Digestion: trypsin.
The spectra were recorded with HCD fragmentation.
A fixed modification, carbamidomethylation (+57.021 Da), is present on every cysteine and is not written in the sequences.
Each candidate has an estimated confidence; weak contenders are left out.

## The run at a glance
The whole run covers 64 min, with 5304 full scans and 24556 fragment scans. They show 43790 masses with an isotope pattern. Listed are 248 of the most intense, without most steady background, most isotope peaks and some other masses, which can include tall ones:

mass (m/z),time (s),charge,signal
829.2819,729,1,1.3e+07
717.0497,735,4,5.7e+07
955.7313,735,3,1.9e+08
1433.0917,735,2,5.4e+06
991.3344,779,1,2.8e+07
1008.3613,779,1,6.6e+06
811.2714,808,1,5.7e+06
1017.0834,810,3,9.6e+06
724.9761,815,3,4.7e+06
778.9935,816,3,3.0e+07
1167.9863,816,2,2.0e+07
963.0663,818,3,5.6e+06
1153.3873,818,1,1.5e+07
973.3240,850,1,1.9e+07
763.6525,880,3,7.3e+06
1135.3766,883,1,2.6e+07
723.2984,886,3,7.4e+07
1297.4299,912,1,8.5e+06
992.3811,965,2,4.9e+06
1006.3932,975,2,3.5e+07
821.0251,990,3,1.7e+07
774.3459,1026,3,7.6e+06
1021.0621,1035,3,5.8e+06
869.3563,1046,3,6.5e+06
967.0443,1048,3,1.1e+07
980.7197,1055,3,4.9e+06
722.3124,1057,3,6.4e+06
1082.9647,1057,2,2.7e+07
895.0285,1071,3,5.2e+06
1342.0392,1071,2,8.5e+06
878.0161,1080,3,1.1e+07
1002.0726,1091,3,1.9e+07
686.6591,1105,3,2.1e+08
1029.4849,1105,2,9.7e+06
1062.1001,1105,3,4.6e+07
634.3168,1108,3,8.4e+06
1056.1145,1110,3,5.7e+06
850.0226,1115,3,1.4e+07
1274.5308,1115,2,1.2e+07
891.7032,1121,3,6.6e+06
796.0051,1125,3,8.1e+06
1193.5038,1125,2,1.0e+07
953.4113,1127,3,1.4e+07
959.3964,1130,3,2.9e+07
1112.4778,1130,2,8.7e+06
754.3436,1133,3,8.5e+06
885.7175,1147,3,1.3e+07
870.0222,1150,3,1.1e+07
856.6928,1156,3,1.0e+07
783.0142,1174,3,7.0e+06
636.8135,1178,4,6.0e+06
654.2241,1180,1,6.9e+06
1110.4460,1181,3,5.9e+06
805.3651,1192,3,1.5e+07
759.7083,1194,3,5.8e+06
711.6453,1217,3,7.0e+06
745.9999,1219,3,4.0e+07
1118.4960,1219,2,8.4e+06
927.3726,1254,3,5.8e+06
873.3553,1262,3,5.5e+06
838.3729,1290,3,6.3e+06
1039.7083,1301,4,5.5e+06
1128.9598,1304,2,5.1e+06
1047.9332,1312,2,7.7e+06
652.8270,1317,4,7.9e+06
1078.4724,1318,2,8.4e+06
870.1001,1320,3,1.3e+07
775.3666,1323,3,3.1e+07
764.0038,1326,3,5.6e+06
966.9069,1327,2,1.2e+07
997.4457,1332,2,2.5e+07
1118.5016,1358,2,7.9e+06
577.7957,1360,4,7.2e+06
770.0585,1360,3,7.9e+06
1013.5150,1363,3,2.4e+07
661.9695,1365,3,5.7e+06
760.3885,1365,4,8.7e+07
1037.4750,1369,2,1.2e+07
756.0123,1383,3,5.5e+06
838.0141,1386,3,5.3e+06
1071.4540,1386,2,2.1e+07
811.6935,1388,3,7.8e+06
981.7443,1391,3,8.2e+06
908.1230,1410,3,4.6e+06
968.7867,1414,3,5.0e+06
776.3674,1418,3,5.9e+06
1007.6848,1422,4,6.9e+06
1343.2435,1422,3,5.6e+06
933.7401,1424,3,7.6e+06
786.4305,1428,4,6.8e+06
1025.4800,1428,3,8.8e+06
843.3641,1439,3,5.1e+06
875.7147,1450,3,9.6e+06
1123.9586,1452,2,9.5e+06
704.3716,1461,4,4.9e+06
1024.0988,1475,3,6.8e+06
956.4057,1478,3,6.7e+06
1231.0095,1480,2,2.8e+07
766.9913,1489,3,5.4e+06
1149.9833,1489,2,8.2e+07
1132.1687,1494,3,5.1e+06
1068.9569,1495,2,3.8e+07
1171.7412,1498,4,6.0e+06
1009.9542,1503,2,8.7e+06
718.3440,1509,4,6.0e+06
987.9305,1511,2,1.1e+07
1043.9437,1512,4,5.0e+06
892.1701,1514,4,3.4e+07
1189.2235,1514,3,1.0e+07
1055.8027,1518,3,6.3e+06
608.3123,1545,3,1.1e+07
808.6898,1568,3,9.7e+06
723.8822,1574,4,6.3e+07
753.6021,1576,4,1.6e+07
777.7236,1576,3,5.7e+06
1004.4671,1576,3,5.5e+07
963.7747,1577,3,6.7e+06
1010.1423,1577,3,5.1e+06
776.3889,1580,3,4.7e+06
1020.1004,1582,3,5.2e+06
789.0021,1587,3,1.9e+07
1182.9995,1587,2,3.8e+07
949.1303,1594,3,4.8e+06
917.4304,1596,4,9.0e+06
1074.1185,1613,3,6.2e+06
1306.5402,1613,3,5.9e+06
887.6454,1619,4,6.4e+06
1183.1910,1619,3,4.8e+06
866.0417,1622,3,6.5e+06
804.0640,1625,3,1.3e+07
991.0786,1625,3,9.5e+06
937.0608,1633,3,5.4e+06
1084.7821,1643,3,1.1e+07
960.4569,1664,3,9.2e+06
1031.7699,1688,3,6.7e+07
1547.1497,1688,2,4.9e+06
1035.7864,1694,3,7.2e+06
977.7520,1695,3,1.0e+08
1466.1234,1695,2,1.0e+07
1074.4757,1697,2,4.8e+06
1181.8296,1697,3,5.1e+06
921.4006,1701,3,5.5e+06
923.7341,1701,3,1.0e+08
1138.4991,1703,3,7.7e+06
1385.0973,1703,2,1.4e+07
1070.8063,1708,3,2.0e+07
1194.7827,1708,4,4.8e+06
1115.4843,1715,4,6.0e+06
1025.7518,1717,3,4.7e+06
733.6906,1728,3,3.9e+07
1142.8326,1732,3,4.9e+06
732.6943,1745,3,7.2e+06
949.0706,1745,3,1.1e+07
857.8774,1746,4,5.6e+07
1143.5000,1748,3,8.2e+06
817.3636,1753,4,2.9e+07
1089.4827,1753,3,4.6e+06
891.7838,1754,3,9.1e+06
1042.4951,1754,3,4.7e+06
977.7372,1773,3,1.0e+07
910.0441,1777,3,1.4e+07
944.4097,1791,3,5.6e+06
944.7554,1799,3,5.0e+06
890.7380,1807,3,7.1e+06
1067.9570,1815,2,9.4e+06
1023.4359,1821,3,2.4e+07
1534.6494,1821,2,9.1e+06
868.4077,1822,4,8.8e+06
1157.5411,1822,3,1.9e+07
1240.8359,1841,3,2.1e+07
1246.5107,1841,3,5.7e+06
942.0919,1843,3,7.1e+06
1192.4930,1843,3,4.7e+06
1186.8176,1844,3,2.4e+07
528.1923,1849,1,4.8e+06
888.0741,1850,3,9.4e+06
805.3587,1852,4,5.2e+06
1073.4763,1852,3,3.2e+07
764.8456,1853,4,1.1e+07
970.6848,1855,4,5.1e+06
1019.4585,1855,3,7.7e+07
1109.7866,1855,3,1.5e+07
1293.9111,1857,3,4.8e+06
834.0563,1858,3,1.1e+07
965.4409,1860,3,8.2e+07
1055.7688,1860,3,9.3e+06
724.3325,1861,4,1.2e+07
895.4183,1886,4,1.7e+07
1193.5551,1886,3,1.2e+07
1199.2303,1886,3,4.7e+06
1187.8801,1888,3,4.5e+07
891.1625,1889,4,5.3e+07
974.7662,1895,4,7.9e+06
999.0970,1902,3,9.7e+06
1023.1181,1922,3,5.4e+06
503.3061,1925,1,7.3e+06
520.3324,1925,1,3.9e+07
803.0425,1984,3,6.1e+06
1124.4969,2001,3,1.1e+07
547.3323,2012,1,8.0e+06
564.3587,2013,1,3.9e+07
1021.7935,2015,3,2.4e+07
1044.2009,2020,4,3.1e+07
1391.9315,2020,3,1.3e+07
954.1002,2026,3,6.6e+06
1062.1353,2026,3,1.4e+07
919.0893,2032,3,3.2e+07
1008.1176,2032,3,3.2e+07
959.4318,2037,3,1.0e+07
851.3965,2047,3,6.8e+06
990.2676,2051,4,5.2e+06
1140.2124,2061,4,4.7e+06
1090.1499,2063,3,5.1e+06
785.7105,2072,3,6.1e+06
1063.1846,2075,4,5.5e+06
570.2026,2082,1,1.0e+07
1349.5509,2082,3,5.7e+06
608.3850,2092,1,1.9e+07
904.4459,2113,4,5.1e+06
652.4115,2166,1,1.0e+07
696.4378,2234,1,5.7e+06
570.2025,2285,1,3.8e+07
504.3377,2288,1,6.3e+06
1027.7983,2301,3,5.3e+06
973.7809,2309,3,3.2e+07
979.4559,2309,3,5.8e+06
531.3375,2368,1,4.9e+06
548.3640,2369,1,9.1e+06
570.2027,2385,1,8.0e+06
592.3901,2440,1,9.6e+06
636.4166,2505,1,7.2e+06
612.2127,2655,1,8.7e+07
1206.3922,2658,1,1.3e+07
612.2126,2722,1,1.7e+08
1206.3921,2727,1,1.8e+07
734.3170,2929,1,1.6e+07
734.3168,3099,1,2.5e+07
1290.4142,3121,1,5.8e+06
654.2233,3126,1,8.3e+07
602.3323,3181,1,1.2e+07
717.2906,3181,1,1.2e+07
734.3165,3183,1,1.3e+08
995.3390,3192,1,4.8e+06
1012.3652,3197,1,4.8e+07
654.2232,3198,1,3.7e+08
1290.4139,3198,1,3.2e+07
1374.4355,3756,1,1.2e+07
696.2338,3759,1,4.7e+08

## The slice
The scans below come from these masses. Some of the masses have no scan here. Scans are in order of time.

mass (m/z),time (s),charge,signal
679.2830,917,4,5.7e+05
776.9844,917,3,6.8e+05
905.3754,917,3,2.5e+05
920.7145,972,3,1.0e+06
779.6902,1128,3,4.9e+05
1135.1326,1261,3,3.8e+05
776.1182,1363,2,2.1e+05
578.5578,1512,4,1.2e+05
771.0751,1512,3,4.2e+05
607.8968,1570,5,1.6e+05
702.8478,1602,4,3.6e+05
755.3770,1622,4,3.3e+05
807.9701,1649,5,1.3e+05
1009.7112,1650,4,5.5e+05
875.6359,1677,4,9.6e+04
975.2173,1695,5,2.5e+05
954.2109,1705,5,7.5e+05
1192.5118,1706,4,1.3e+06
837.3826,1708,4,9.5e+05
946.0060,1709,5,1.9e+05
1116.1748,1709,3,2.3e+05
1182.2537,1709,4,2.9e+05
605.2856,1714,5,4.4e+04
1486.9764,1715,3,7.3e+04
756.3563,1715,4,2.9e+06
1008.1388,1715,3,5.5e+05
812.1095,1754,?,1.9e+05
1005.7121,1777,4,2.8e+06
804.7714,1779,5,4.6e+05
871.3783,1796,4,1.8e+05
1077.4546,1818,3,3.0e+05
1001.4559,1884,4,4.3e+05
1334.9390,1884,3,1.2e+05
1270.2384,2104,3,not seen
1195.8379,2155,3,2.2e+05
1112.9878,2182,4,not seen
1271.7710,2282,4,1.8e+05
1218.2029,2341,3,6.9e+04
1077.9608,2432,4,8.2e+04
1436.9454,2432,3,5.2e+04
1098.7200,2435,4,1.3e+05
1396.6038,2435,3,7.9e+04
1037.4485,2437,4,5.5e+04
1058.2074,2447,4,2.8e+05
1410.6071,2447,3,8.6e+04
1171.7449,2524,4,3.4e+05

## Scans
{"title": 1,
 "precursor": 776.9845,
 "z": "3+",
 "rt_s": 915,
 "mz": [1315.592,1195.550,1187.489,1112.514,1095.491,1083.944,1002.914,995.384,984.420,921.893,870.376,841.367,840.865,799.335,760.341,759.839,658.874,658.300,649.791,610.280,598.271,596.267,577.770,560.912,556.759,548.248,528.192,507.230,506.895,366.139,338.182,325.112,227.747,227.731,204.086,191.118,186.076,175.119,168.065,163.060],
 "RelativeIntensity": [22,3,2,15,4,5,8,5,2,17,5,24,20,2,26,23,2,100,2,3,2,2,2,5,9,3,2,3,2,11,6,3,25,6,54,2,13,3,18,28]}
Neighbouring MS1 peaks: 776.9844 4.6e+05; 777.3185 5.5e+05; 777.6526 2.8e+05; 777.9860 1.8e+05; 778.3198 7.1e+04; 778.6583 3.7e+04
Top candidate: KN[Glycan:HexNAc2Hex5]ASNMEYR, probability 0.90
Labelled peaks: 175.119: y1 | 338.182: y2 | 598.271: y4 | 799.335: y6 | 870.376: y7 | 984.420: y8 | 168.065: ox HexNAc-2H2O | 186.076: ox HexNAc-H2O | 204.086: ox HexNAc | 366.139: ox HexHexNAc | 506.895: Y2(3+) | 528.192: ox Hex2HexNAc | 556.759: Y0(2+) | 560.912: Y3(3+) | 658.300: Y1(2+) | 759.839: Y2(2+) | 840.865: Y3(2+) | 921.893: Y4(2+) | 1002.914: Y5(2+) | 1112.514: Y0 | 1315.592: Y1 | 507.230: Y2(3+) 13C | 760.341: Y2(2+) 13C | 841.367: Y3(2+) 13C

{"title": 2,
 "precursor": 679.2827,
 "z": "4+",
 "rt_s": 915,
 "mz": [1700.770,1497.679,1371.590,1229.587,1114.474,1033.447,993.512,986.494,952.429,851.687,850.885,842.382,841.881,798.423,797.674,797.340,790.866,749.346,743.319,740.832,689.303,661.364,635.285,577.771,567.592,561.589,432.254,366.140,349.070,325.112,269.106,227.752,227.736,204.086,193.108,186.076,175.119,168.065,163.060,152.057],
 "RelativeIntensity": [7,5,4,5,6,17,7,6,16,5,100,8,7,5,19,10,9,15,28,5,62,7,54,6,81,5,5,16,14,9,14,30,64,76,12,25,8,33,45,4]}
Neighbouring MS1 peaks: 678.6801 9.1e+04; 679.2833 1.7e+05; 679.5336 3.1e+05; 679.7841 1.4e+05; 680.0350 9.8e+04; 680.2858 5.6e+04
Top candidate: HMN[Glycan:HexNAc2Hex5]ETSHTQGSLR, probability 0.90
Labelled peaks: 175.119: y1 | 432.254: y4 | 661.364: y6 | 798.423: y7 | 986.494: y9 | 1229.587: y11 | 269.106: b2 | 168.065: ox HexNAc-2H2O | 186.076: ox HexNAc-H2O | 204.086: ox HexNAc | 366.140: ox HexHexNAc | 567.592: Y1(3+) | 635.285: Y2(3+) | 689.303: Y3(3+) | 743.319: Y4(3+) | 749.346: Y0(2+) | 797.340: Y5(3+) | 850.885: Y1(2+) | 952.429: Y2(2+) | 1033.447: Y3(2+) | 1114.474: Y4(2+) | 1497.679: Y0 | 1700.770: Y1 | 797.674: Y5(3+) 13C

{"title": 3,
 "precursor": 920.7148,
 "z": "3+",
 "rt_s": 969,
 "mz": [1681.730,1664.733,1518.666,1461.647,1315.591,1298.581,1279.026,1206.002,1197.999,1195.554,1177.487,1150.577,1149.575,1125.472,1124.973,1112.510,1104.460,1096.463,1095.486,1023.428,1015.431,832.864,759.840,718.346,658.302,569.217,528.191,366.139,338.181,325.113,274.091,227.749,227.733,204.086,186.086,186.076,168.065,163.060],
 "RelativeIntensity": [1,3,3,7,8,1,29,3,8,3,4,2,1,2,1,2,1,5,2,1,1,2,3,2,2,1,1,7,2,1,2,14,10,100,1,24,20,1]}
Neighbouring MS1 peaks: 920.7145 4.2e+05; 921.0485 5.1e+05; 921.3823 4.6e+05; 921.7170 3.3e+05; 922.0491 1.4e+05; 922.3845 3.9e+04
Top candidate: unassigned

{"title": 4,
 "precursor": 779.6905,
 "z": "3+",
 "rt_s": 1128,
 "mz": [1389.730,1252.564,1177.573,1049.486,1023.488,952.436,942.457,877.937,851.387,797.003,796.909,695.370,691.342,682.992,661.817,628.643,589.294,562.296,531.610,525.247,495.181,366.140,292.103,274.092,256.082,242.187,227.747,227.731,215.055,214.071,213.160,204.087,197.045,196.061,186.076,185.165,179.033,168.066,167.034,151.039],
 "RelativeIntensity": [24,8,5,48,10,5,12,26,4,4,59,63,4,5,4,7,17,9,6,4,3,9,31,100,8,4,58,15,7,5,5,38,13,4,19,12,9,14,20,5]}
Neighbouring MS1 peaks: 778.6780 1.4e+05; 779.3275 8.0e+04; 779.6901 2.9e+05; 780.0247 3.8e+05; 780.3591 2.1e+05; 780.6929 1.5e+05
Top candidate: VIKPTSSDTTQGR and O-linked sugar of composition HexNAc1Hex1NeuAc2 (+947.323 Da), position not fixed by the fragments, probability 0.90
Labelled peaks: 562.296: y5 | 851.387: y8 | 952.436: y9 | 1049.486: y10 | 525.247: y10(2+) | 1177.573: y11 | 589.294: y11(2+) | 213.160: b2 | 185.165: a2 | 168.066: ox HexNAc-2H2O | 186.076: ox HexNAc-H2O | 204.087: ox HexNAc | 274.092: ox NeuAc-H2O | 292.103: ox NeuAc | 366.140: ox HexHexNAc | 531.610: Y1(3+) | 695.370: Y0(2+) | 796.909: Y1(2+) | 1389.730: Y0 | 242.187: int. IK

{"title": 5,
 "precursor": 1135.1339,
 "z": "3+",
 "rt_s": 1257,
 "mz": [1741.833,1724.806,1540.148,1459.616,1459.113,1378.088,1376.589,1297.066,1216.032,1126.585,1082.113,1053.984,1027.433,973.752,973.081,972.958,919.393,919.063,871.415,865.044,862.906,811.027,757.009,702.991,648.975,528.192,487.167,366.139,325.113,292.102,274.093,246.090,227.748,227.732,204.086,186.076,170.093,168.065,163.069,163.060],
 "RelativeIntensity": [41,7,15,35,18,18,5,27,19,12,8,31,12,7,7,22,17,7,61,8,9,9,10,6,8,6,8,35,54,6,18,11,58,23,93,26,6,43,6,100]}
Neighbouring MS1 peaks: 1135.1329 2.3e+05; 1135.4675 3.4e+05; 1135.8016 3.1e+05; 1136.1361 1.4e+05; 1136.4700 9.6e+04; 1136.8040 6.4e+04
Top candidate: no confident match

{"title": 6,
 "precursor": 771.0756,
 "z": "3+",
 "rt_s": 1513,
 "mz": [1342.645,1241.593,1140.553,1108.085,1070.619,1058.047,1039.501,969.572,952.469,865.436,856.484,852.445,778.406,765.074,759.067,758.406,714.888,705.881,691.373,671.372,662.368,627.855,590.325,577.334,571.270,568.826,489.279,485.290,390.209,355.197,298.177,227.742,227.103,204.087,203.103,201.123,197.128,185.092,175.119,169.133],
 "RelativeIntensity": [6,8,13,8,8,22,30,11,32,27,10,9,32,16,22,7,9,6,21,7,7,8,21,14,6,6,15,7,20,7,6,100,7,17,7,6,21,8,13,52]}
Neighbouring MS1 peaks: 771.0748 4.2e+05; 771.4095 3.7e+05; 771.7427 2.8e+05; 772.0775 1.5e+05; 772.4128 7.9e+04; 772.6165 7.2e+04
Top candidate: PVTVTRTTITTTSSSSTTVGSAR, probability 0.99
Labelled peaks: 175.119: y1 | 390.209: y4 | 489.279: y5 | 590.325: y6 | 691.373: y7 | 778.406: y8 | 865.436: y9 | 952.469: y10 | 1039.501: y11 | 1140.553: y12 | 1241.593: y13 | 1342.645: y14 | 1058.047: y21(2+) | 197.128: b2 | 298.177: b3 | 856.484: b8 | 969.572: b9 | 485.290: b9(2+) | 1070.619: b10 | 577.334: b11-H2O(2+) | 627.855: b12-H2O(2+) | 671.372: b13-H2O(2+) | 714.888: b14-H2O(2+) | 758.406: b15-H2O(2+) | 852.445: b17-H2O(2+) | 169.133: a2 | 765.074: parent-H2O(3+) | 185.092: int. TT-H2O | 201.123: int. VT | 203.103: int. TT

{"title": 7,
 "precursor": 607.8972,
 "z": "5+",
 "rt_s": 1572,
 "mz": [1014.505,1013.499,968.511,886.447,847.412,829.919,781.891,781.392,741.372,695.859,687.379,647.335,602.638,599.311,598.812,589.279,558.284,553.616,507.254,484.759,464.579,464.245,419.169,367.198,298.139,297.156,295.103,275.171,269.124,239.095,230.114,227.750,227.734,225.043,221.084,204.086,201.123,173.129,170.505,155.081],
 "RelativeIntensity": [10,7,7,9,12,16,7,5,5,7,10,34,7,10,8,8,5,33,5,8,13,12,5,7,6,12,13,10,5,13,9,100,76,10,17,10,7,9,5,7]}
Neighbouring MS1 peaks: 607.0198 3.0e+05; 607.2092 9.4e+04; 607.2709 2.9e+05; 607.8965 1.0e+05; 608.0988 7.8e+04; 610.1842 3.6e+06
Top candidate: [Acetyl]-SAPAQPPAEGTEGAAPGGGPPGPPPNTTSNRR, probability 0.60
Labelled peaks: 598.812: y11(2+) | 647.335: y12(2+) | 695.859: y13(2+) | 464.245: y13(3+) | 781.392: y16(2+) | 829.919: y17(2+) | 553.616: y17(3+) | 298.139: b3 | 269.124: int. PGGG | 297.156: int. PAQ | 507.254: int. PPPNT | 464.579: y13(3+) 13C | 599.311: y11(2+) 13C | 781.891: y16(2+) 13C

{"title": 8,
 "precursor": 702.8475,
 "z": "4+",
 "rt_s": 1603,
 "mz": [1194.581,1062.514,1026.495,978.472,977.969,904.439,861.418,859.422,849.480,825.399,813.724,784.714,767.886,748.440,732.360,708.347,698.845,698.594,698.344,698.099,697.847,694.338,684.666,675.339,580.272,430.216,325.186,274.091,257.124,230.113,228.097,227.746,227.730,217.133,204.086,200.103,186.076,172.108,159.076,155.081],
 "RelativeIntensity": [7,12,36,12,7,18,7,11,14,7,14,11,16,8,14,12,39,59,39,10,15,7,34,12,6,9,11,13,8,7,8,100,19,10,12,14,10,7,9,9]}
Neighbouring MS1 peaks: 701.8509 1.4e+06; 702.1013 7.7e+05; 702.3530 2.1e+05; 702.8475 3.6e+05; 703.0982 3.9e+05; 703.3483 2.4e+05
Top candidate: QAGLSSAAAPFSADSPRPTHPSPQSSTR, probability 0.90
Labelled peaks: 675.339: y6 | 859.422: y8 | 430.216: y8(2+) | 1194.581: y11 | 767.886: y14(2+) | 825.399: y15(2+) | 904.439: y17(2+) | 977.969: y18(2+) | 1026.495: y19(2+) | 684.666: y19(3+) | 708.347: y20(3+) | 784.714: y23(3+) | 813.724: y24(3+) | 200.103: b2 | 257.124: b3 | 978.472: y9-H2O | 172.108: a2 | 698.344: parent-H2O(4+) | 698.594: parent-NH3(4+) | 159.076: int. SA | 230.113: int. SAA | 698.845: parent-NH3(4+) 13C

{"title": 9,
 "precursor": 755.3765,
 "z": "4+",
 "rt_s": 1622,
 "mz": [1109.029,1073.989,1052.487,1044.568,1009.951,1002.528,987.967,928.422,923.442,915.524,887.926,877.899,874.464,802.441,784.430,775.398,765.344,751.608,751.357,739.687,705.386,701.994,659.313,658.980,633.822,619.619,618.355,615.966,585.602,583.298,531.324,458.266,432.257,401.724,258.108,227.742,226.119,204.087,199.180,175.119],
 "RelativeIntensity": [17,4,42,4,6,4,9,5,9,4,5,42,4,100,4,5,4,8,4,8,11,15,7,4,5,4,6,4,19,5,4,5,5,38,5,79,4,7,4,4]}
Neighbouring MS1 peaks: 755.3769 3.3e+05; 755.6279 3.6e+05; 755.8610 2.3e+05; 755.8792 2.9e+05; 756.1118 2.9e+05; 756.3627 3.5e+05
Top candidate: SSTSQKPESKPETVSSNAEEIPSSVVASR, probability 0.90
Labelled peaks: 175.119: y1 | 432.257: y4 | 531.324: y5 | 618.355: y6 | 705.386: y7 | 802.441: y8 | 401.724: y8(2+) | 915.524: y9 | 458.266: y9(2+) | 1044.568: y10 | 887.926: b17(2+) | 923.442: b18(2+) | 615.966: b18(3+) | 987.967: b19(2+) | 658.980: b19(3+) | 1052.487: b20(2+) | 701.994: b20(3+) | 1109.029: b21(2+) | 739.687: b21(3+) | 784.430: y8-H2O | 258.108: b3-H2O | 659.313: b19(3+) 13C

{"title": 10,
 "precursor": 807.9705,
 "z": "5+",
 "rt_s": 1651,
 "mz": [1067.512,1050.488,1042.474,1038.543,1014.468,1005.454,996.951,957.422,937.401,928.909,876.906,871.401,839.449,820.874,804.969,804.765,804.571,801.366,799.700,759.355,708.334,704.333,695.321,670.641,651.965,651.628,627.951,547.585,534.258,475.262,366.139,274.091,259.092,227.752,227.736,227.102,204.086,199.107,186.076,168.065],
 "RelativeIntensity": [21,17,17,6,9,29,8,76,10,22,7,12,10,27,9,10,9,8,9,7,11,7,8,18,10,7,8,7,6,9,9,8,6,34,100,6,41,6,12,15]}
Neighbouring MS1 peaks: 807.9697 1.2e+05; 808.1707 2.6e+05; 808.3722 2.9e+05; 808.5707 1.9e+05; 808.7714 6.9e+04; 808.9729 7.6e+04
Top candidate: QATAQSHTEIPEGTTAEEAGIGDTPNM[Oxidation]EDQAAGHVTQAR, probability 0.90
Labelled peaks: 475.262: y4 | 839.449: y8 | 1038.543: y10 | 820.874: y15(2+) | 547.585: y15(3+) | 871.401: y16(2+) | 928.909: y17(2+) | 957.422: y18(2+) | 1042.474: y20(2+) | 695.321: y20(3+) | 1067.512: b10 | 534.258: b10(2+) | 876.906: b17(2+) | 1005.454: b20(2+) | 937.401: b9-NH3 | 1050.488: b10-NH3 | 996.951: b20-NH3(2+) | 804.571: parent-NH3(5+) | 199.107: int. TP | 227.102: int. PE | 259.092: int. EE | 804.765: parent-NH3(5+) 13C | 804.969: parent-NH3(5+) 13C2

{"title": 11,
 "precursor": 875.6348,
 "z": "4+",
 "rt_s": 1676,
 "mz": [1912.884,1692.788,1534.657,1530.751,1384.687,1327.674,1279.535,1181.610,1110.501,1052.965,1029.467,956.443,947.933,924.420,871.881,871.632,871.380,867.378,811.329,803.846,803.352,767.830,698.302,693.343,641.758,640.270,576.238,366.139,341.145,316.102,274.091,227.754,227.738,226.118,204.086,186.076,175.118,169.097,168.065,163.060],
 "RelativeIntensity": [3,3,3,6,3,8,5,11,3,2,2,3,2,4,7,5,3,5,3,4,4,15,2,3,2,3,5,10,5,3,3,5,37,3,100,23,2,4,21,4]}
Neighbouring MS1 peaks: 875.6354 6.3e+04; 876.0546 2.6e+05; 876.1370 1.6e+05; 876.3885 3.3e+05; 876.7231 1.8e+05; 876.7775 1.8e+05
Top candidate: ANGHSTDQPQDMLGNSLQAPASPSSSTSSHCSSR, probability 0.90
Labelled peaks: 175.118: y1 | 1279.535: y12 | 640.270: y12(2+) | 1534.657: y15 | 767.830: y15(2+) | 803.352: y16(2+) | 867.378: y17(2+) | 1052.965: y21(2+) | 811.329: b8 | 576.238: b11(2+) | 641.758: b12(2+) | 698.302: b13(2+) | 871.380: parent-NH3(4+) | 871.632: parent-NH3(4+) 13C | 871.881: parent-NH3(4+) 13C2

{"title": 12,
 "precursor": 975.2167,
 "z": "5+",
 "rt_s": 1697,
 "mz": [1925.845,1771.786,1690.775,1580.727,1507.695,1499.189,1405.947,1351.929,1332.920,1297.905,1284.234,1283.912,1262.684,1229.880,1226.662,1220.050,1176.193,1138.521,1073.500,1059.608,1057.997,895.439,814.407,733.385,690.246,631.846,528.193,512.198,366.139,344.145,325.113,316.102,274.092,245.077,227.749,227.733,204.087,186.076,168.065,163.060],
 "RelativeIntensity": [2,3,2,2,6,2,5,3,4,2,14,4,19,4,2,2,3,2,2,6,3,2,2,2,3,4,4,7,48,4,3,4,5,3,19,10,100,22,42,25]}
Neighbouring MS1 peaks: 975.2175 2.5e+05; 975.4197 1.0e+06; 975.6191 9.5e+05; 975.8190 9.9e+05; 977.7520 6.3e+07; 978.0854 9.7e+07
Top candidate: no peptide assigned

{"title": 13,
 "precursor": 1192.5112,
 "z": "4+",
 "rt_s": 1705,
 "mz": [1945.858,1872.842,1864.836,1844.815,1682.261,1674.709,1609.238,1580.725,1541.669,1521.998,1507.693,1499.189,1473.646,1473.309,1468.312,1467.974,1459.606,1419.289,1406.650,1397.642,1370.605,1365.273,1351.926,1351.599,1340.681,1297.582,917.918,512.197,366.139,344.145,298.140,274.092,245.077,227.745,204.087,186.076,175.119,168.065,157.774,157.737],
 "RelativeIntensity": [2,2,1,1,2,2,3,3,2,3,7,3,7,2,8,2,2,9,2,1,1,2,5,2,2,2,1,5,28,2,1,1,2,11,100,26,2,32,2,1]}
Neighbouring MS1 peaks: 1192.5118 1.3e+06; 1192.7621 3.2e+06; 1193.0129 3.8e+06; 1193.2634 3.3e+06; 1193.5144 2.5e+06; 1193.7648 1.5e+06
Top candidate: EDVVFTCQVEHDSQPAITENHTVR plus an N-glycan near 1956 Da; its composition is open, probability 0.90
Labelled peaks: 175.119: y1 | 245.077: b2 | 344.145: b3 | 1459.606: b12 | 1674.709: b14 | 168.065: ox HexNAc-2H2O | 186.076: ox HexNAc-H2O | 204.087: ox HexNAc | 366.139: ox HexHexNAc | 512.197: ox HexHexNAcFuc | 1507.693: Y1(2+) | 1580.725: Y1+Fuc(2+) | 1609.238: Y2(2+) | 1682.261: Y2+Fuc(2+)

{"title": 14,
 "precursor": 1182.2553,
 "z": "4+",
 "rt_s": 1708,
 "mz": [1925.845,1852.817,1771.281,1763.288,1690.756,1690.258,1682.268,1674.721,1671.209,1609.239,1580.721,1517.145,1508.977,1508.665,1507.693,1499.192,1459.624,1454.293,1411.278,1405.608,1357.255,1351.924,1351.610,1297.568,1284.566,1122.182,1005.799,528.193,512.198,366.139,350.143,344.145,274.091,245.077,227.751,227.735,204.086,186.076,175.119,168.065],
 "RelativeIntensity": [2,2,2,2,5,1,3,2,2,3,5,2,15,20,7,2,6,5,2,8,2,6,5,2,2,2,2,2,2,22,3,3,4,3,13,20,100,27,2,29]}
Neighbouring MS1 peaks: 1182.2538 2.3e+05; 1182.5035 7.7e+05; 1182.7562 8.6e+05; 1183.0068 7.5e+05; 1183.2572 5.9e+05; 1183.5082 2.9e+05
Top candidate: EDVVFTCQVEHDSQPAITENHTVR plus an N-glycan near 1915 Da; its composition is open, probability 0.90
Labelled peaks: 175.119: y1 | 245.077: b2 | 344.145: b3 | 1459.624: b12 | 1674.721: b14 | 168.065: ox HexNAc-2H2O | 186.076: ox HexNAc-H2O | 204.086: ox HexNAc | 366.139: ox HexHexNAc | 512.198: ox HexHexNAcFuc | 528.193: ox Hex2HexNAc | 1507.693: Y1(2+) | 1580.721: Y1+Fuc(2+) | 1609.239: Y2(2+) | 1682.268: Y2+Fuc(2+) | 1690.258: Y3(2+) | 1771.281: Y4(2+) | 1690.756: Y3(2+) 13C

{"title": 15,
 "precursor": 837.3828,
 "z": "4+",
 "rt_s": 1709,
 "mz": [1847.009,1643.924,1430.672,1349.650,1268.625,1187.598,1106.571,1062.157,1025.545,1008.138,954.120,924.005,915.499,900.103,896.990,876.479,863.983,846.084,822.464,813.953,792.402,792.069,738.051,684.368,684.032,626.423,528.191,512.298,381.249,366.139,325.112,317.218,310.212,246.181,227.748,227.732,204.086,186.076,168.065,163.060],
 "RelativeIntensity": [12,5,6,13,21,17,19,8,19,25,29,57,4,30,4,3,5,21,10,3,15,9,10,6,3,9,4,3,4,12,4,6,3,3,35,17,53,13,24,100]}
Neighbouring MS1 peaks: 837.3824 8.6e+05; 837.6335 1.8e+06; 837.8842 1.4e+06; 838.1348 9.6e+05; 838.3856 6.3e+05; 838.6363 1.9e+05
Top candidate: KFHVN[Glycan:HexNAc2Hex8]YTQPLVAVK, probability 0.90
Labelled peaks: 246.181: y2 | 317.218: y3 | 626.423: y6 | 512.298: b4 | 168.065: ox HexNAc-2H2O | 186.076: ox HexNAc-H2O | 204.086: ox HexNAc | 366.139: ox HexHexNAc | 528.191: ox Hex2HexNAc | 684.032: Y2(3+) | 738.051: Y3(3+) | 792.069: Y4(3+) | 822.464: Y0(2+) | 846.084: Y5(3+) | 924.005: Y1(2+) | 1025.545: Y2(2+) | 1106.571: Y3(2+) | 1187.598: Y4(2+) | 1268.625: Y5(2+) | 1643.924: Y0 | 1847.009: Y1 | 310.212: int. PLV | 381.249: int. PLVA | 684.368: Y2(3+) 13C | 792.402: Y4(3+) 13C

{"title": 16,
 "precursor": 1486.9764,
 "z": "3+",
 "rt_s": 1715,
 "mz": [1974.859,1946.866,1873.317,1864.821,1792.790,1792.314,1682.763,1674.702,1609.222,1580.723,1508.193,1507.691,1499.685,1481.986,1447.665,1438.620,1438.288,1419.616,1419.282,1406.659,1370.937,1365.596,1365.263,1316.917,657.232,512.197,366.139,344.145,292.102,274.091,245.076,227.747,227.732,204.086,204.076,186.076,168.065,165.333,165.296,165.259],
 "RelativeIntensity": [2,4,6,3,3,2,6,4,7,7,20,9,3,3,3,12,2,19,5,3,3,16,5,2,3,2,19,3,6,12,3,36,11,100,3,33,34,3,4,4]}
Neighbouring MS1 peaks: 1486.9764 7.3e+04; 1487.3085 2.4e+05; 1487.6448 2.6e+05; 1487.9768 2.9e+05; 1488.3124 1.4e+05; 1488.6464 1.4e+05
Top candidate: no confident match

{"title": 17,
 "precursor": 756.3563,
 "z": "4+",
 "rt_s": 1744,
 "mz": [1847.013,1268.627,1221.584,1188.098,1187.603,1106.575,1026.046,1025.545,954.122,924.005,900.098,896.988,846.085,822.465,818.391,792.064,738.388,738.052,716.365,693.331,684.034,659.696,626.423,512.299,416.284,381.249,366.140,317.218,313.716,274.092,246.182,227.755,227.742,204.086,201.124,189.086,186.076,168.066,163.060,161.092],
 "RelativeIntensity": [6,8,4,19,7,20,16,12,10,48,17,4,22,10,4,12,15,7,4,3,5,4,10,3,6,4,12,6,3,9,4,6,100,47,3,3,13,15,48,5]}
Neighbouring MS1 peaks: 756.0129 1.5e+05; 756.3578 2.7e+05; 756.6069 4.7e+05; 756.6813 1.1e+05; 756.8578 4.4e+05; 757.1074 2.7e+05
Top candidate: KFHVN[Glycan:HexNAc2Hex6]YTQPLVAVK, probability 0.90
Labelled peaks: 246.182: y2 | 317.218: y3 | 416.284: y4 | 626.423: y6 | 313.716: y6(2+) | 512.299: b4 | 168.066: ox HexNAc-2H2O | 186.076: ox HexNAc-H2O | 204.086: ox HexNAc | 366.140: ox HexHexNAc | 684.034: Y2(3+) | 738.052: Y3(3+) | 792.064: Y4(3+) | 822.465: Y0(2+) | 846.085: Y5(3+) | 924.005: Y1(2+) | 1025.545: Y2(2+) | 1106.575: Y3(2+) | 1187.603: Y4(2+) | 1268.627: Y5(2+) | 1847.013: Y1 | 381.249: int. PLVA | 738.388: Y3(3+) 13C | 1026.046: Y2(2+) 13C | 1188.098: Y4(2+) 13C

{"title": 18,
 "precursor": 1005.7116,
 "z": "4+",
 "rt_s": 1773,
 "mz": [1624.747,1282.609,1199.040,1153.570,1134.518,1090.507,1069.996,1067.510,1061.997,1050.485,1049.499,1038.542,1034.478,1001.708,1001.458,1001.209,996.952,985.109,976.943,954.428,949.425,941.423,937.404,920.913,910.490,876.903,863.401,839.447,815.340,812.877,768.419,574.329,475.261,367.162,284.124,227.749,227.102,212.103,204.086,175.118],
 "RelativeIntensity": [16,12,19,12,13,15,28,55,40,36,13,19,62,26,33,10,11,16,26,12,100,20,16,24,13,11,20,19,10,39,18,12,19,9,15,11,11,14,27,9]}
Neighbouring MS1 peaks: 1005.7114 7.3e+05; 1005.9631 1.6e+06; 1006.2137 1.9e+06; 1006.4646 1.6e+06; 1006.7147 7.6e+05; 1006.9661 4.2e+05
Compared with scan 10, this peptide measures about 16.00 Da lighter. The peaks in common include that scan's b10, b17(2+), y4, y8 and y10. Shifted by that mass, divided by the ion's charge: scan 10's y15(2+) to 812.877, y16(2+) to 863.401, y17(2+) to 920.913, y18(2+) to 949.425, y20(2+) to 1034.478.
Top candidate: QATAQSHTEIPEGTTAEEAGIGDTPNMEDQAAGHVTQAR, probability 0.99
Labelled peaks: 175.118: y1 | 475.261: y4 | 574.329: y5 | 839.447: y8 | 910.490: y9 | 1038.542: y10 | 1153.570: y11 | 1282.609: y12 | 1624.747: y15 | 812.877: y15(2+) | 863.401: y16(2+) | 920.913: y17(2+) | 949.425: y18(2+) | 1034.478: y20(2+) | 1069.996: y21(2+) | 1134.518: y22(2+) | 1199.040: y23(2+) | 985.109: y29(3+) | 954.428: b9 | 1067.510: b10 | 876.903: b17(2+) | 941.423: b18(2+) | 976.943: b19(2+) | 1061.997: b21(2+) | 1090.507: b22(2+) | 284.124: b3-NH3 | 937.404: b9-NH3 | 1049.499: b10-H2O | 1050.485: b10-NH3 | 1001.209: parent-H2O(4+) | 1001.458: parent-NH3(4+) | 212.103: int. PN | 227.102: int. PE | 1001.708: parent-NH3(4+) 13C

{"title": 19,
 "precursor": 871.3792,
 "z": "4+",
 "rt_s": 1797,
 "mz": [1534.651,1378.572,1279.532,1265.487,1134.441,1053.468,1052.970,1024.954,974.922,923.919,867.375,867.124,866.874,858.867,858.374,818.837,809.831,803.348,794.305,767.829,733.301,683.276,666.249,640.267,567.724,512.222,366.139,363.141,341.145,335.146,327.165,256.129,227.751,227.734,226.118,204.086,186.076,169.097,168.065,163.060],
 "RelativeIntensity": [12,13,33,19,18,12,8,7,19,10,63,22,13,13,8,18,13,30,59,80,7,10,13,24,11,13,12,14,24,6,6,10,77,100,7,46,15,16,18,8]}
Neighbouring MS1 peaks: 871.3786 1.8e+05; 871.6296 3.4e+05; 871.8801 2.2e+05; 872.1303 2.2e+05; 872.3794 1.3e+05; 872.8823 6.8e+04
Top candidate: AN[Ammonia-loss]GHSTDQPQDMLGNSLQAPASPSSSTSSHCSSR, probability 0.35
Labelled peaks: 733.301: y6 | 1279.532: y12 | 640.267: y12(2+) | 1534.651: y15 | 767.829: y15(2+) | 512.222: y15(3+) | 803.348: y16(2+) | 867.375: y17(2+) | 923.919: y18(2+) | 1052.970: y21(2+) | 363.141: b4 | 666.249: b7 | 794.305: b8 | 1134.441: b11 | 567.724: b11(2+) | 1265.487: b12 | 1378.572: b13 | 818.837: b16(2+) | 974.922: b19(2+) | 858.374: y17-H2O(2+) | 858.867: y17-NH3(2+) | 809.831: b16-H2O(2+) | 335.146: a4 | 866.874: parent-H2O(4+) | 867.124: parent-NH3(4+) | 169.097: int. AP | 226.118: int. QP | 256.129: int. PAS | 327.165: int. APAS | 341.145: int. DQP | 1053.468: y21(2+) 13C

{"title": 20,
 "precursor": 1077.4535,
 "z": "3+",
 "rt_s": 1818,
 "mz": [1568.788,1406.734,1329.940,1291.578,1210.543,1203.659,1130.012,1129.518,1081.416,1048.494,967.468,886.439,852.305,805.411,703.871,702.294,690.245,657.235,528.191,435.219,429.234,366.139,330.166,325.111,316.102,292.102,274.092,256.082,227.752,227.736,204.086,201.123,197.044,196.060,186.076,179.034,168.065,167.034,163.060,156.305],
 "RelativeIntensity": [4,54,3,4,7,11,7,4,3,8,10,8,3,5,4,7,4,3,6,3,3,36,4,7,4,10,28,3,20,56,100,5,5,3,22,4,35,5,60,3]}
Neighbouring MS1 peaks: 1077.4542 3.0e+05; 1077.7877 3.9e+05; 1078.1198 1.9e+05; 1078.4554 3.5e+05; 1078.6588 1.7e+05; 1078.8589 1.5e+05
Top candidate: SLEVLNLSSNK plus an N-glycan near 2027 Da; its composition is open, probability 0.90
Labelled peaks: 435.219: y4 | 201.123: b2 | 330.166: b3 | 429.234: b4 | 168.065: ox HexNAc-2H2O | 186.076: ox HexNAc-H2O | 204.086: ox HexNAc | 366.139: ox HexHexNAc | 528.191: ox Hex2HexNAc | 703.871: Y1(2+) | 805.411: Y2(2+) | 886.439: Y3(2+) | 967.468: Y4(2+) | 1048.494: Y5(2+) | 1203.659: Y0 | 1406.734: Y1

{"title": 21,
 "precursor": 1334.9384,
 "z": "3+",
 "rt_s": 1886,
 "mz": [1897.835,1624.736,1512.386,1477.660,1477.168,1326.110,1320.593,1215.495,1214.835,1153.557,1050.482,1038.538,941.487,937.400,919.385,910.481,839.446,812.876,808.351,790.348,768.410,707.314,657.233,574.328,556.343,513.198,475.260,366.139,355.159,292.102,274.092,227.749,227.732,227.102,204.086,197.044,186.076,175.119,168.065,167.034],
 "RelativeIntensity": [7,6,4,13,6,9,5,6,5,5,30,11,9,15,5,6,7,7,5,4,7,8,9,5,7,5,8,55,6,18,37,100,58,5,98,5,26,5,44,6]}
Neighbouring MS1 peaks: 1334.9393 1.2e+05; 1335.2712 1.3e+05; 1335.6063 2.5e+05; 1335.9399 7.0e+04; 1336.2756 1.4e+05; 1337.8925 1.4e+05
Compared with scan 18, this peptide measures about 17.02 Da lighter. Shared peaks include that scan's y4, y5, y8, y9, y10, y11, y15 and y15(2+). Shifted by that mass: that scan's b9 to 937.400, b10 to 1050.482.
Top candidate: [Gln->pyro-Glu]-QATAQSHTEIPEGTTAEEAGIGDTPNMEDQAAGHVTQAR, probability 0.90
Labelled peaks: 175.119: y1 | 475.260: y4 | 574.328: y5 | 768.410: y7 | 839.446: y8 | 910.481: y9 | 1038.538: y10 | 1153.557: y11 | 1624.736: y15 | 812.876: y15(2+) | 1897.835: y18 | 1477.168: y29(2+) | 355.159: b4 | 707.314: b7 | 808.351: b8 | 937.400: b9 | 1050.482: b10 | 790.348: b8-H2O | 919.385: b9-H2O | 1477.660: y29(2+) 13C

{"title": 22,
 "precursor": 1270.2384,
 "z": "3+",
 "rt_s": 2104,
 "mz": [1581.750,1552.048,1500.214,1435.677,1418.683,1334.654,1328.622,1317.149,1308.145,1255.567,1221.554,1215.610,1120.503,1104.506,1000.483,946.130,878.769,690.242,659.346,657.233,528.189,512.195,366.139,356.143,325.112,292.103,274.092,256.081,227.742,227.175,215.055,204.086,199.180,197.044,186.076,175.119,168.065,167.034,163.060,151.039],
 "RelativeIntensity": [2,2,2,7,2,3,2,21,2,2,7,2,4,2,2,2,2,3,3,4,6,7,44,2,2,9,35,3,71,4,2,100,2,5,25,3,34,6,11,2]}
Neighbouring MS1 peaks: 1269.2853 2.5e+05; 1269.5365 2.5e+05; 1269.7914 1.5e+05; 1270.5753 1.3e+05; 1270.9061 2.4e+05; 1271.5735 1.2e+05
Top candidate: IIISPEENVTLTCTAENQLER with an N-glycan of about 1378 Da, composition not settled, probability 0.90
Labelled peaks: 175.119: y1 | 659.346: y5 | 1120.503: y9 | 1221.554: y10 | 1435.677: y12 | 227.175: b2 | 199.180: a2 | 168.065: ox HexNAc-2H2O | 186.076: ox HexNAc-H2O | 204.086: ox HexNAc | 366.139: ox HexHexNAc | 528.189: ox Hex2HexNAc | 946.130: Y2(3+) | 1215.610: Y0(2+) | 1317.149: Y1(2+) | 356.143: int. PEE

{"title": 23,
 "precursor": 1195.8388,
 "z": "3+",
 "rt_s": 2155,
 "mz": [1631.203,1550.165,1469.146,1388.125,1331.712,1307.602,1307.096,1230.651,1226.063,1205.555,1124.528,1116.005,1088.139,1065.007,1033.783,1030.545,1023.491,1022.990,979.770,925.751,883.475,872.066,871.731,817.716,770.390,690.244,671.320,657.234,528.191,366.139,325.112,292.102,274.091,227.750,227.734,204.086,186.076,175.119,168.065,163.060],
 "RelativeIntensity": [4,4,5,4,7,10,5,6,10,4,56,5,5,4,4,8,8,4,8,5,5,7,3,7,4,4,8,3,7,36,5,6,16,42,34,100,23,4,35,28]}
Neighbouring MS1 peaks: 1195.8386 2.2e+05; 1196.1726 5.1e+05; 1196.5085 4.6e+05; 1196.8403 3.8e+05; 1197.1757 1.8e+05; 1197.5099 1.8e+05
Top candidate: DGTYNYTSLFLVNSSAHR, glycosylated (about 1541 Da of glycan, composition uncertain), probability 0.90
Labelled peaks: 175.119: y1 | 671.320: y6 | 770.390: y7 | 883.475: y8 | 1030.545: y9 | 1230.651: y11 | 1331.712: y12 | 168.065: ox HexNAc-2H2O | 186.076: ox HexNAc-H2O | 204.086: ox HexNAc | 366.139: ox HexHexNAc | 528.191: ox Hex2HexNAc | 817.716: Y2(3+) | 871.731: Y3(3+) | 925.751: Y4(3+) | 979.770: Y5(3+) | 1022.990: Y0(2+) | 1124.528: Y1(2+) | 1226.063: Y2(2+) | 1307.096: Y3(2+) | 1388.125: Y4(2+) | 1469.146: Y5(2+) | 872.066: Y3(3+) 13C | 1023.491: Y0(2+) 13C | 1307.602: Y3(2+) 13C

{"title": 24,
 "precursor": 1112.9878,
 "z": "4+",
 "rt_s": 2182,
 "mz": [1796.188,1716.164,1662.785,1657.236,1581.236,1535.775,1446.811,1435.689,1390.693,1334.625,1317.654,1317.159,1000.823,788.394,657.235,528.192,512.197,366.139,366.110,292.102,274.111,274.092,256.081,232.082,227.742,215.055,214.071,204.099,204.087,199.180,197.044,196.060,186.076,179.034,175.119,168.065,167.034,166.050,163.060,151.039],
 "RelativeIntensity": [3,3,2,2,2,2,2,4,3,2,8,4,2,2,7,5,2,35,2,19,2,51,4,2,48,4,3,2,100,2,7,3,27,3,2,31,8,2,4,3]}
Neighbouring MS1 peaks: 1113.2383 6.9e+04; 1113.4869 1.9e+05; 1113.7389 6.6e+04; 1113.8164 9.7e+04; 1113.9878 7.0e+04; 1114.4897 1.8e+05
Top candidate: no reliable match

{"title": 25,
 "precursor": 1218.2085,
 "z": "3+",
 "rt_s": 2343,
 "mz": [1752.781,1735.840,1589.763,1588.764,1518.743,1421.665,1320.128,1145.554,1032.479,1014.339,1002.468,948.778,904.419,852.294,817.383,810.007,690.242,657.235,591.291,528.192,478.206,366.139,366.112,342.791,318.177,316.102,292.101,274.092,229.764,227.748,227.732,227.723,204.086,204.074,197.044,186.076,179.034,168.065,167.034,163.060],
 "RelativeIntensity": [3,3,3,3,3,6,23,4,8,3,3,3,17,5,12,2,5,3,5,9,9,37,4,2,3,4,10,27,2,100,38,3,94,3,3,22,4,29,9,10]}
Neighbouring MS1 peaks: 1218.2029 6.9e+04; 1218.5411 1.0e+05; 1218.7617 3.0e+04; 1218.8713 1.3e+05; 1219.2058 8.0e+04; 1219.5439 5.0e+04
Top candidate: SLGEVNFTATAEALQSPELCGNK carrying about 1216 Da of N-glycan of unsettled composition, probability 0.90
Labelled peaks: 318.177: y3 | 478.206: y4 | 591.291: y5 | 817.383: y7 | 904.419: y8 | 1032.479: y9 | 1145.554: y10 | 1588.764: y15 | 168.065: ox HexNAc-2H2O | 186.076: ox HexNAc-H2O | 204.086: ox HexNAc | 366.139: ox HexHexNAc | 528.192: ox Hex2HexNAc | 1320.128: Y1(2+) | 1421.665: Y2(2+) | 1589.763: y15 13C

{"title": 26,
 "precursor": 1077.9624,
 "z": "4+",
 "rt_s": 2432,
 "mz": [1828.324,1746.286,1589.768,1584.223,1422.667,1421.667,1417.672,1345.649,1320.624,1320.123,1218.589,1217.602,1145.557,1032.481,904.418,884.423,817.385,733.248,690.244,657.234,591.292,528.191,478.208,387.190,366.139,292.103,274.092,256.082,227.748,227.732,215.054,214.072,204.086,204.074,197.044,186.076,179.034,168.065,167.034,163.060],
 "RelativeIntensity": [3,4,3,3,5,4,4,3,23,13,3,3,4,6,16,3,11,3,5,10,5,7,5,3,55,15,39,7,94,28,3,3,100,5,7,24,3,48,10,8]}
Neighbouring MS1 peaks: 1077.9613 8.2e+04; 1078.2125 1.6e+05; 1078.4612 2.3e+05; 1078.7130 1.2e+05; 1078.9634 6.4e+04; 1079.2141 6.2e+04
Top candidate: SLGEVN[Glycan:HexNAc3Hex6NeuAc1]FTATAEALQSPELCGNK, probability 0.90
Labelled peaks: 478.208: y4 | 591.292: y5 | 817.385: y7 | 904.418: y8 | 1032.481: y9 | 1145.557: y10 | 1345.649: y12 | 387.190: b4 | 168.065: ox HexNAc-2H2O | 186.076: ox HexNAc-H2O | 204.086: ox HexNAc | 274.092: ox NeuAc-H2O | 292.103: ox NeuAc | 366.139: ox HexHexNAc | 528.191: ox Hex2HexNAc | 657.234: ox HexHexNAcNeuAc | 1218.589: Y0(2+) | 1320.123: Y1(2+) | 1421.667: Y2(2+) | 1320.624: Y1(2+) 13C

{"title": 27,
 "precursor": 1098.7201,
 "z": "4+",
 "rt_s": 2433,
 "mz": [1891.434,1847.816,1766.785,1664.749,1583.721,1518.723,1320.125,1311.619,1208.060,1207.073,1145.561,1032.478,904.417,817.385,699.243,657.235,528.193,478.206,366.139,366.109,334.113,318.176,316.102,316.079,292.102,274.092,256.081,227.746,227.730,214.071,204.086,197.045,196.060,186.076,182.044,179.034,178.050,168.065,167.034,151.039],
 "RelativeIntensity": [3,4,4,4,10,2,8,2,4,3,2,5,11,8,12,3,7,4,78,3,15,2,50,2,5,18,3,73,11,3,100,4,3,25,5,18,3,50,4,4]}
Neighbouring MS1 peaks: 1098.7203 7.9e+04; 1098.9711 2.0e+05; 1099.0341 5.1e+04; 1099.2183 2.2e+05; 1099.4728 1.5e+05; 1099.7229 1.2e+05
Top candidate: SLGEVN[Glycan:HexNAc5Hex4NeuAc1]FTATAEALQSPELCGNK with an M+1 precursor, probability 0.90
Labelled peaks: 318.176: y3 | 478.206: y4 | 817.385: y7 | 904.417: y8 | 1032.478: y9 | 1145.561: y10 | 168.065: ox HexNAc-2H2O | 186.076: ox HexNAc-H2O | 204.086: ox HexNAc | 274.092: ox NeuAc-H2O | 292.102: ox NeuAc | 366.139: ox HexHexNAc | 528.193: ox Hex2HexNAc | 657.235: ox HexHexNAcNeuAc | 1320.125: Y1(2+) | 1583.721: Y4(2+) | 1664.749: Y5(2+)

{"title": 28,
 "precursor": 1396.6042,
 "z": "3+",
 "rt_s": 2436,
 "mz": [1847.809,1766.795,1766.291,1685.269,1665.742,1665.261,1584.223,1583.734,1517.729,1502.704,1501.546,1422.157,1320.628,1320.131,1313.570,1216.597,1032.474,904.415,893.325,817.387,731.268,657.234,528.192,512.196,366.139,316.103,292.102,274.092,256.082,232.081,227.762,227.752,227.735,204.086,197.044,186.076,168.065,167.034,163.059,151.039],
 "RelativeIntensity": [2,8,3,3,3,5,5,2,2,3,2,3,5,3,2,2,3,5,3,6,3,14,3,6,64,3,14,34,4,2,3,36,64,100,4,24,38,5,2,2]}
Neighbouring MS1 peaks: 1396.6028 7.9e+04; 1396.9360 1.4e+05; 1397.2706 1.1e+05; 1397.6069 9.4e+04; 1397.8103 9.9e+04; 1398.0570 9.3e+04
Top candidate: SLGEVNFTATAEALQSPELCGNK with an N-glycan of about 1752 Da, composition not settled, probability 0.90
Labelled peaks: 817.387: y7 | 904.415: y8 | 1032.474: y9 | 1216.597: y11 | 1517.729: y14 | 168.065: ox HexNAc-2H2O | 186.076: ox HexNAc-H2O | 204.086: ox HexNAc | 274.092: ox NeuAc-H2O | 292.102: ox NeuAc | 366.139: ox HexHexNAc | 528.192: ox Hex2HexNAc | 657.234: ox HexHexNAcNeuAc | 1320.131: Y1(2+) | 1502.704: Y3(2+) | 1583.734: Y4(2+) | 1320.628: Y1(2+) 13C | 1584.223: Y4(2+) 13C

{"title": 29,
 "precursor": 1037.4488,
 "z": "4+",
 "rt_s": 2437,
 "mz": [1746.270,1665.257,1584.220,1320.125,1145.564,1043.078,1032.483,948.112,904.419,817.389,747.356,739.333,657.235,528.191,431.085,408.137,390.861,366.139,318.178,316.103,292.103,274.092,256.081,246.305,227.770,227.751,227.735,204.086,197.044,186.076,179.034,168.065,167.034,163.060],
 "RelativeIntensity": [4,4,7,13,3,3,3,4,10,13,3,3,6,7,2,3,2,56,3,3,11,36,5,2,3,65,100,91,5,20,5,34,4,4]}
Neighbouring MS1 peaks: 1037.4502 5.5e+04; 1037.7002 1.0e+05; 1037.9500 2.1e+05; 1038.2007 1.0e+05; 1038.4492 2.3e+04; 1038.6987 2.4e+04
Top candidate: SLGEVN[Glycan:HexNAc3Hex5NeuAc1]FTATAEALQSPELCGNK, probability 0.90
Labelled peaks: 318.178: y3 | 817.389: y7 | 904.419: y8 | 1032.483: y9 | 1145.564: y10 | 168.065: ox HexNAc-2H2O | 186.076: ox HexNAc-H2O | 204.086: ox HexNAc | 274.092: ox NeuAc-H2O | 292.103: ox NeuAc | 366.139: ox HexHexNAc | 528.191: ox Hex2HexNAc | 657.235: ox HexHexNAcNeuAc | 948.112: Y2(3+) | 1320.125: Y1(2+)

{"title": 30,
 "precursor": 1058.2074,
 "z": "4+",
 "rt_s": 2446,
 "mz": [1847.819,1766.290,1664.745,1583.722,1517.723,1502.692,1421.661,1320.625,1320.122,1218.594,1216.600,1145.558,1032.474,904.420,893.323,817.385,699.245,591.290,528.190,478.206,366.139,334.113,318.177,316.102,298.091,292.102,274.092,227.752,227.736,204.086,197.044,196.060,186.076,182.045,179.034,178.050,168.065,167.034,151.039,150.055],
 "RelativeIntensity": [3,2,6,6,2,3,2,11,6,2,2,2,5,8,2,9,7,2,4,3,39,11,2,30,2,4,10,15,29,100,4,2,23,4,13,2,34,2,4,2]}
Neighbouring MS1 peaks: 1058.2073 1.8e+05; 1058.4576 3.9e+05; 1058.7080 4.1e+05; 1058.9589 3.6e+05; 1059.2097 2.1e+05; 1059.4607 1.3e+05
Top candidate: SLGEVN[Glycan:HexNAc5Hex3NeuAc1]FTATAEALQSPELCGNK with an M+1 precursor, probability 0.90
Labelled peaks: 318.177: y3 | 478.206: y4 | 591.290: y5 | 817.385: y7 | 904.420: y8 | 1032.474: y9 | 1145.558: y10 | 1216.600: y11 | 1517.723: y14 | 168.065: ox HexNAc-2H2O | 186.076: ox HexNAc-H2O | 204.086: ox HexNAc | 274.092: ox NeuAc-H2O | 292.102: ox NeuAc | 366.139: ox HexHexNAc | 528.190: ox Hex2HexNAc | 1218.594: Y0(2+) | 1320.122: Y1(2+) | 1421.661: Y2(2+) | 1502.692: Y3(2+) | 1583.722: Y4(2+) | 1664.745: Y5(2+) | 1320.625: Y1(2+) 13C

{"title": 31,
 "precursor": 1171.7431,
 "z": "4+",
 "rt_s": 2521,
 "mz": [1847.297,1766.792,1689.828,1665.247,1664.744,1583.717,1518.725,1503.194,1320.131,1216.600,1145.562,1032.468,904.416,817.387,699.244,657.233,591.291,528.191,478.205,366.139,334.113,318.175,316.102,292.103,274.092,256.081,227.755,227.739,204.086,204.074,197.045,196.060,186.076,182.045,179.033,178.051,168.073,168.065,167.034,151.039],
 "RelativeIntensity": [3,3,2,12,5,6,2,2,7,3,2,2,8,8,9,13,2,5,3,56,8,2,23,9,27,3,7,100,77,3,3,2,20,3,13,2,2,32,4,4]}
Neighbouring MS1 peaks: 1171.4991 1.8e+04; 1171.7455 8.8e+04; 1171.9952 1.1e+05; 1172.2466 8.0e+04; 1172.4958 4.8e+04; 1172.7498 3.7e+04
Top candidate: SLGEVN[Glycan:HexNAc5Hex4NeuAc2]FTATAEALQSPELCGNK with an M+2 precursor, probability 0.90
Labelled peaks: 318.175: y3 | 478.205: y4 | 591.291: y5 | 817.387: y7 | 904.416: y8 | 1032.468: y9 | 1145.562: y10 | 1216.600: y11 | 1689.828: y16 | 168.065: ox HexNAc-2H2O | 186.076: ox HexNAc-H2O | 204.086: ox HexNAc | 274.092: ox NeuAc-H2O | 292.103: ox NeuAc | 366.139: ox HexHexNAc | 528.191: ox Hex2HexNAc | 657.233: ox HexHexNAcNeuAc | 1320.131: Y1(2+) | 1583.717: Y4(2+) | 1664.744: Y5(2+) | 1665.247: Y5(2+) 13C

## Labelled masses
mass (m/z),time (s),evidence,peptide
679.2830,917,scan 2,HMN[Glycan:HexNAc2Hex5]ETSHTQGSLR
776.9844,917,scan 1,KN[Glycan:HexNAc2Hex5]ASNMEYR
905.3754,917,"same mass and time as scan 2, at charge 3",HMN[Glycan:HexNAc2Hex5]ETSHTQGSLR
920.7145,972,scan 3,unassigned
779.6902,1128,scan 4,VIKPTSSDTTQGR + O-linked sugar of composition HexNAc1Hex1NeuAc2 (+947.323 Da) (site open)
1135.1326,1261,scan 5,unassigned
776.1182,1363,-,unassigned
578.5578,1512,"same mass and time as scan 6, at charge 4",PVTVTRTTITTTSSSSTTVGSAR
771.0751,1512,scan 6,PVTVTRTTITTTSSSSTTVGSAR
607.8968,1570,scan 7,[Acetyl]-SAPAQPPAEGTEGAAPGGGPPGPPPNTTSNRR (uncertain)
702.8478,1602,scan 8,QAGLSSAAAPFSADSPRPTHPSPQSSTR
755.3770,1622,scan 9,SSTSQKPESKPETVSSNAEEIPSSVVASR
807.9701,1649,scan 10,QATAQSHTEIPEGTTAEEAGIGDTPNM[Oxidation]EDQAAGHVTQAR
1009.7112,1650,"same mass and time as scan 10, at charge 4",QATAQSHTEIPEGTTAEEAGIGDTPNM[Oxidation]EDQAAGHVTQAR
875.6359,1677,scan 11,ANGHSTDQPQDMLGNSLQAPASPSSSTSSHCSSR
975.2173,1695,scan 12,unassigned
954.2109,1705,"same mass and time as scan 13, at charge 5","EDVVFTCQVEHDSQPAITENHTVR, glycosylated (about 1956 Da of glycan, composition uncertain)"
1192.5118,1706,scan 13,EDVVFTCQVEHDSQPAITENHTVR carrying about 1956 Da of N-glycan of unsettled composition
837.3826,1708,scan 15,KFHVN[Glycan:HexNAc2Hex8]YTQPLVAVK
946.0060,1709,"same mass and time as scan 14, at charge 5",EDVVFTCQVEHDSQPAITENHTVR carrying about 1915 Da of N-glycan of unsettled composition
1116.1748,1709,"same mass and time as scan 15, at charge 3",KFHVN[Glycan:HexNAc2Hex8]YTQPLVAVK
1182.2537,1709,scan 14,"EDVVFTCQVEHDSQPAITENHTVR, glycosylated (about 1915 Da of glycan, composition uncertain)"
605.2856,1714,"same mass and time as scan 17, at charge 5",KFHVN[Glycan:HexNAc2Hex6]YTQPLVAVK
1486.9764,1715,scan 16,unassigned
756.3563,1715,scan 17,KFHVN[Glycan:HexNAc2Hex6]YTQPLVAVK
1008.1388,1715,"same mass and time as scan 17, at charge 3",KFHVN[Glycan:HexNAc2Hex6]YTQPLVAVK
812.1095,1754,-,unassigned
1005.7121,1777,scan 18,QATAQSHTEIPEGTTAEEAGIGDTPNMEDQAAGHVTQAR
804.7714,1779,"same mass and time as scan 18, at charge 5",QATAQSHTEIPEGTTAEEAGIGDTPNMEDQAAGHVTQAR
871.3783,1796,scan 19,AN[Ammonia-loss]GHSTDQPQDMLGNSLQAPASPSSSTSSHCSSR (only a guess)
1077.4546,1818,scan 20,"SLEVLNLSSNK, glycosylated (about 2027 Da of glycan, composition uncertain)"
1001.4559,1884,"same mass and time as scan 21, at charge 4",[Gln->pyro-Glu]-QATAQSHTEIPEGTTAEEAGIGDTPNMEDQAAGHVTQAR
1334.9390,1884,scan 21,[Gln->pyro-Glu]-QATAQSHTEIPEGTTAEEAGIGDTPNMEDQAAGHVTQAR
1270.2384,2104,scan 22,"IIISPEENVTLTCTAENQLER with an N-glycan of about 1378 Da, composition not settled"
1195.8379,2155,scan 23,"DGTYNYTSLFLVNSSAHR, glycosylated (about 1541 Da of glycan, composition uncertain)"
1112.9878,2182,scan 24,unassigned
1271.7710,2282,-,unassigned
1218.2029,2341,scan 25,"SLGEVNFTATAEALQSPELCGNK, glycosylated (about 1216 Da of glycan, composition uncertain)"
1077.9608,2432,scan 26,SLGEVN[Glycan:HexNAc3Hex6NeuAc1]FTATAEALQSPELCGNK
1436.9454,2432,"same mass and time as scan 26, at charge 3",SLGEVN[Glycan:HexNAc3Hex6NeuAc1]FTATAEALQSPELCGNK
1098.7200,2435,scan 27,SLGEVN[Glycan:HexNAc5Hex4NeuAc1]FTATAEALQSPELCGNK with an M+1 precursor
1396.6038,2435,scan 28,"SLGEVNFTATAEALQSPELCGNK, glycosylated (about 1752 Da of glycan, composition uncertain)"
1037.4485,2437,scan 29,SLGEVN[Glycan:HexNAc3Hex5NeuAc1]FTATAEALQSPELCGNK
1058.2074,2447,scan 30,SLGEVN[Glycan:HexNAc5Hex3NeuAc1]FTATAEALQSPELCGNK with an M+1 precursor
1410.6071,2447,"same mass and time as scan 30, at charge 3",SLGEVN[Glycan:HexNAc5Hex3NeuAc1]FTATAEALQSPELCGNK with an M+1 precursor
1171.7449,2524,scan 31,SLGEVN[Glycan:HexNAc5Hex4NeuAc2]FTATAEALQSPELCGNK with an M+2 precursor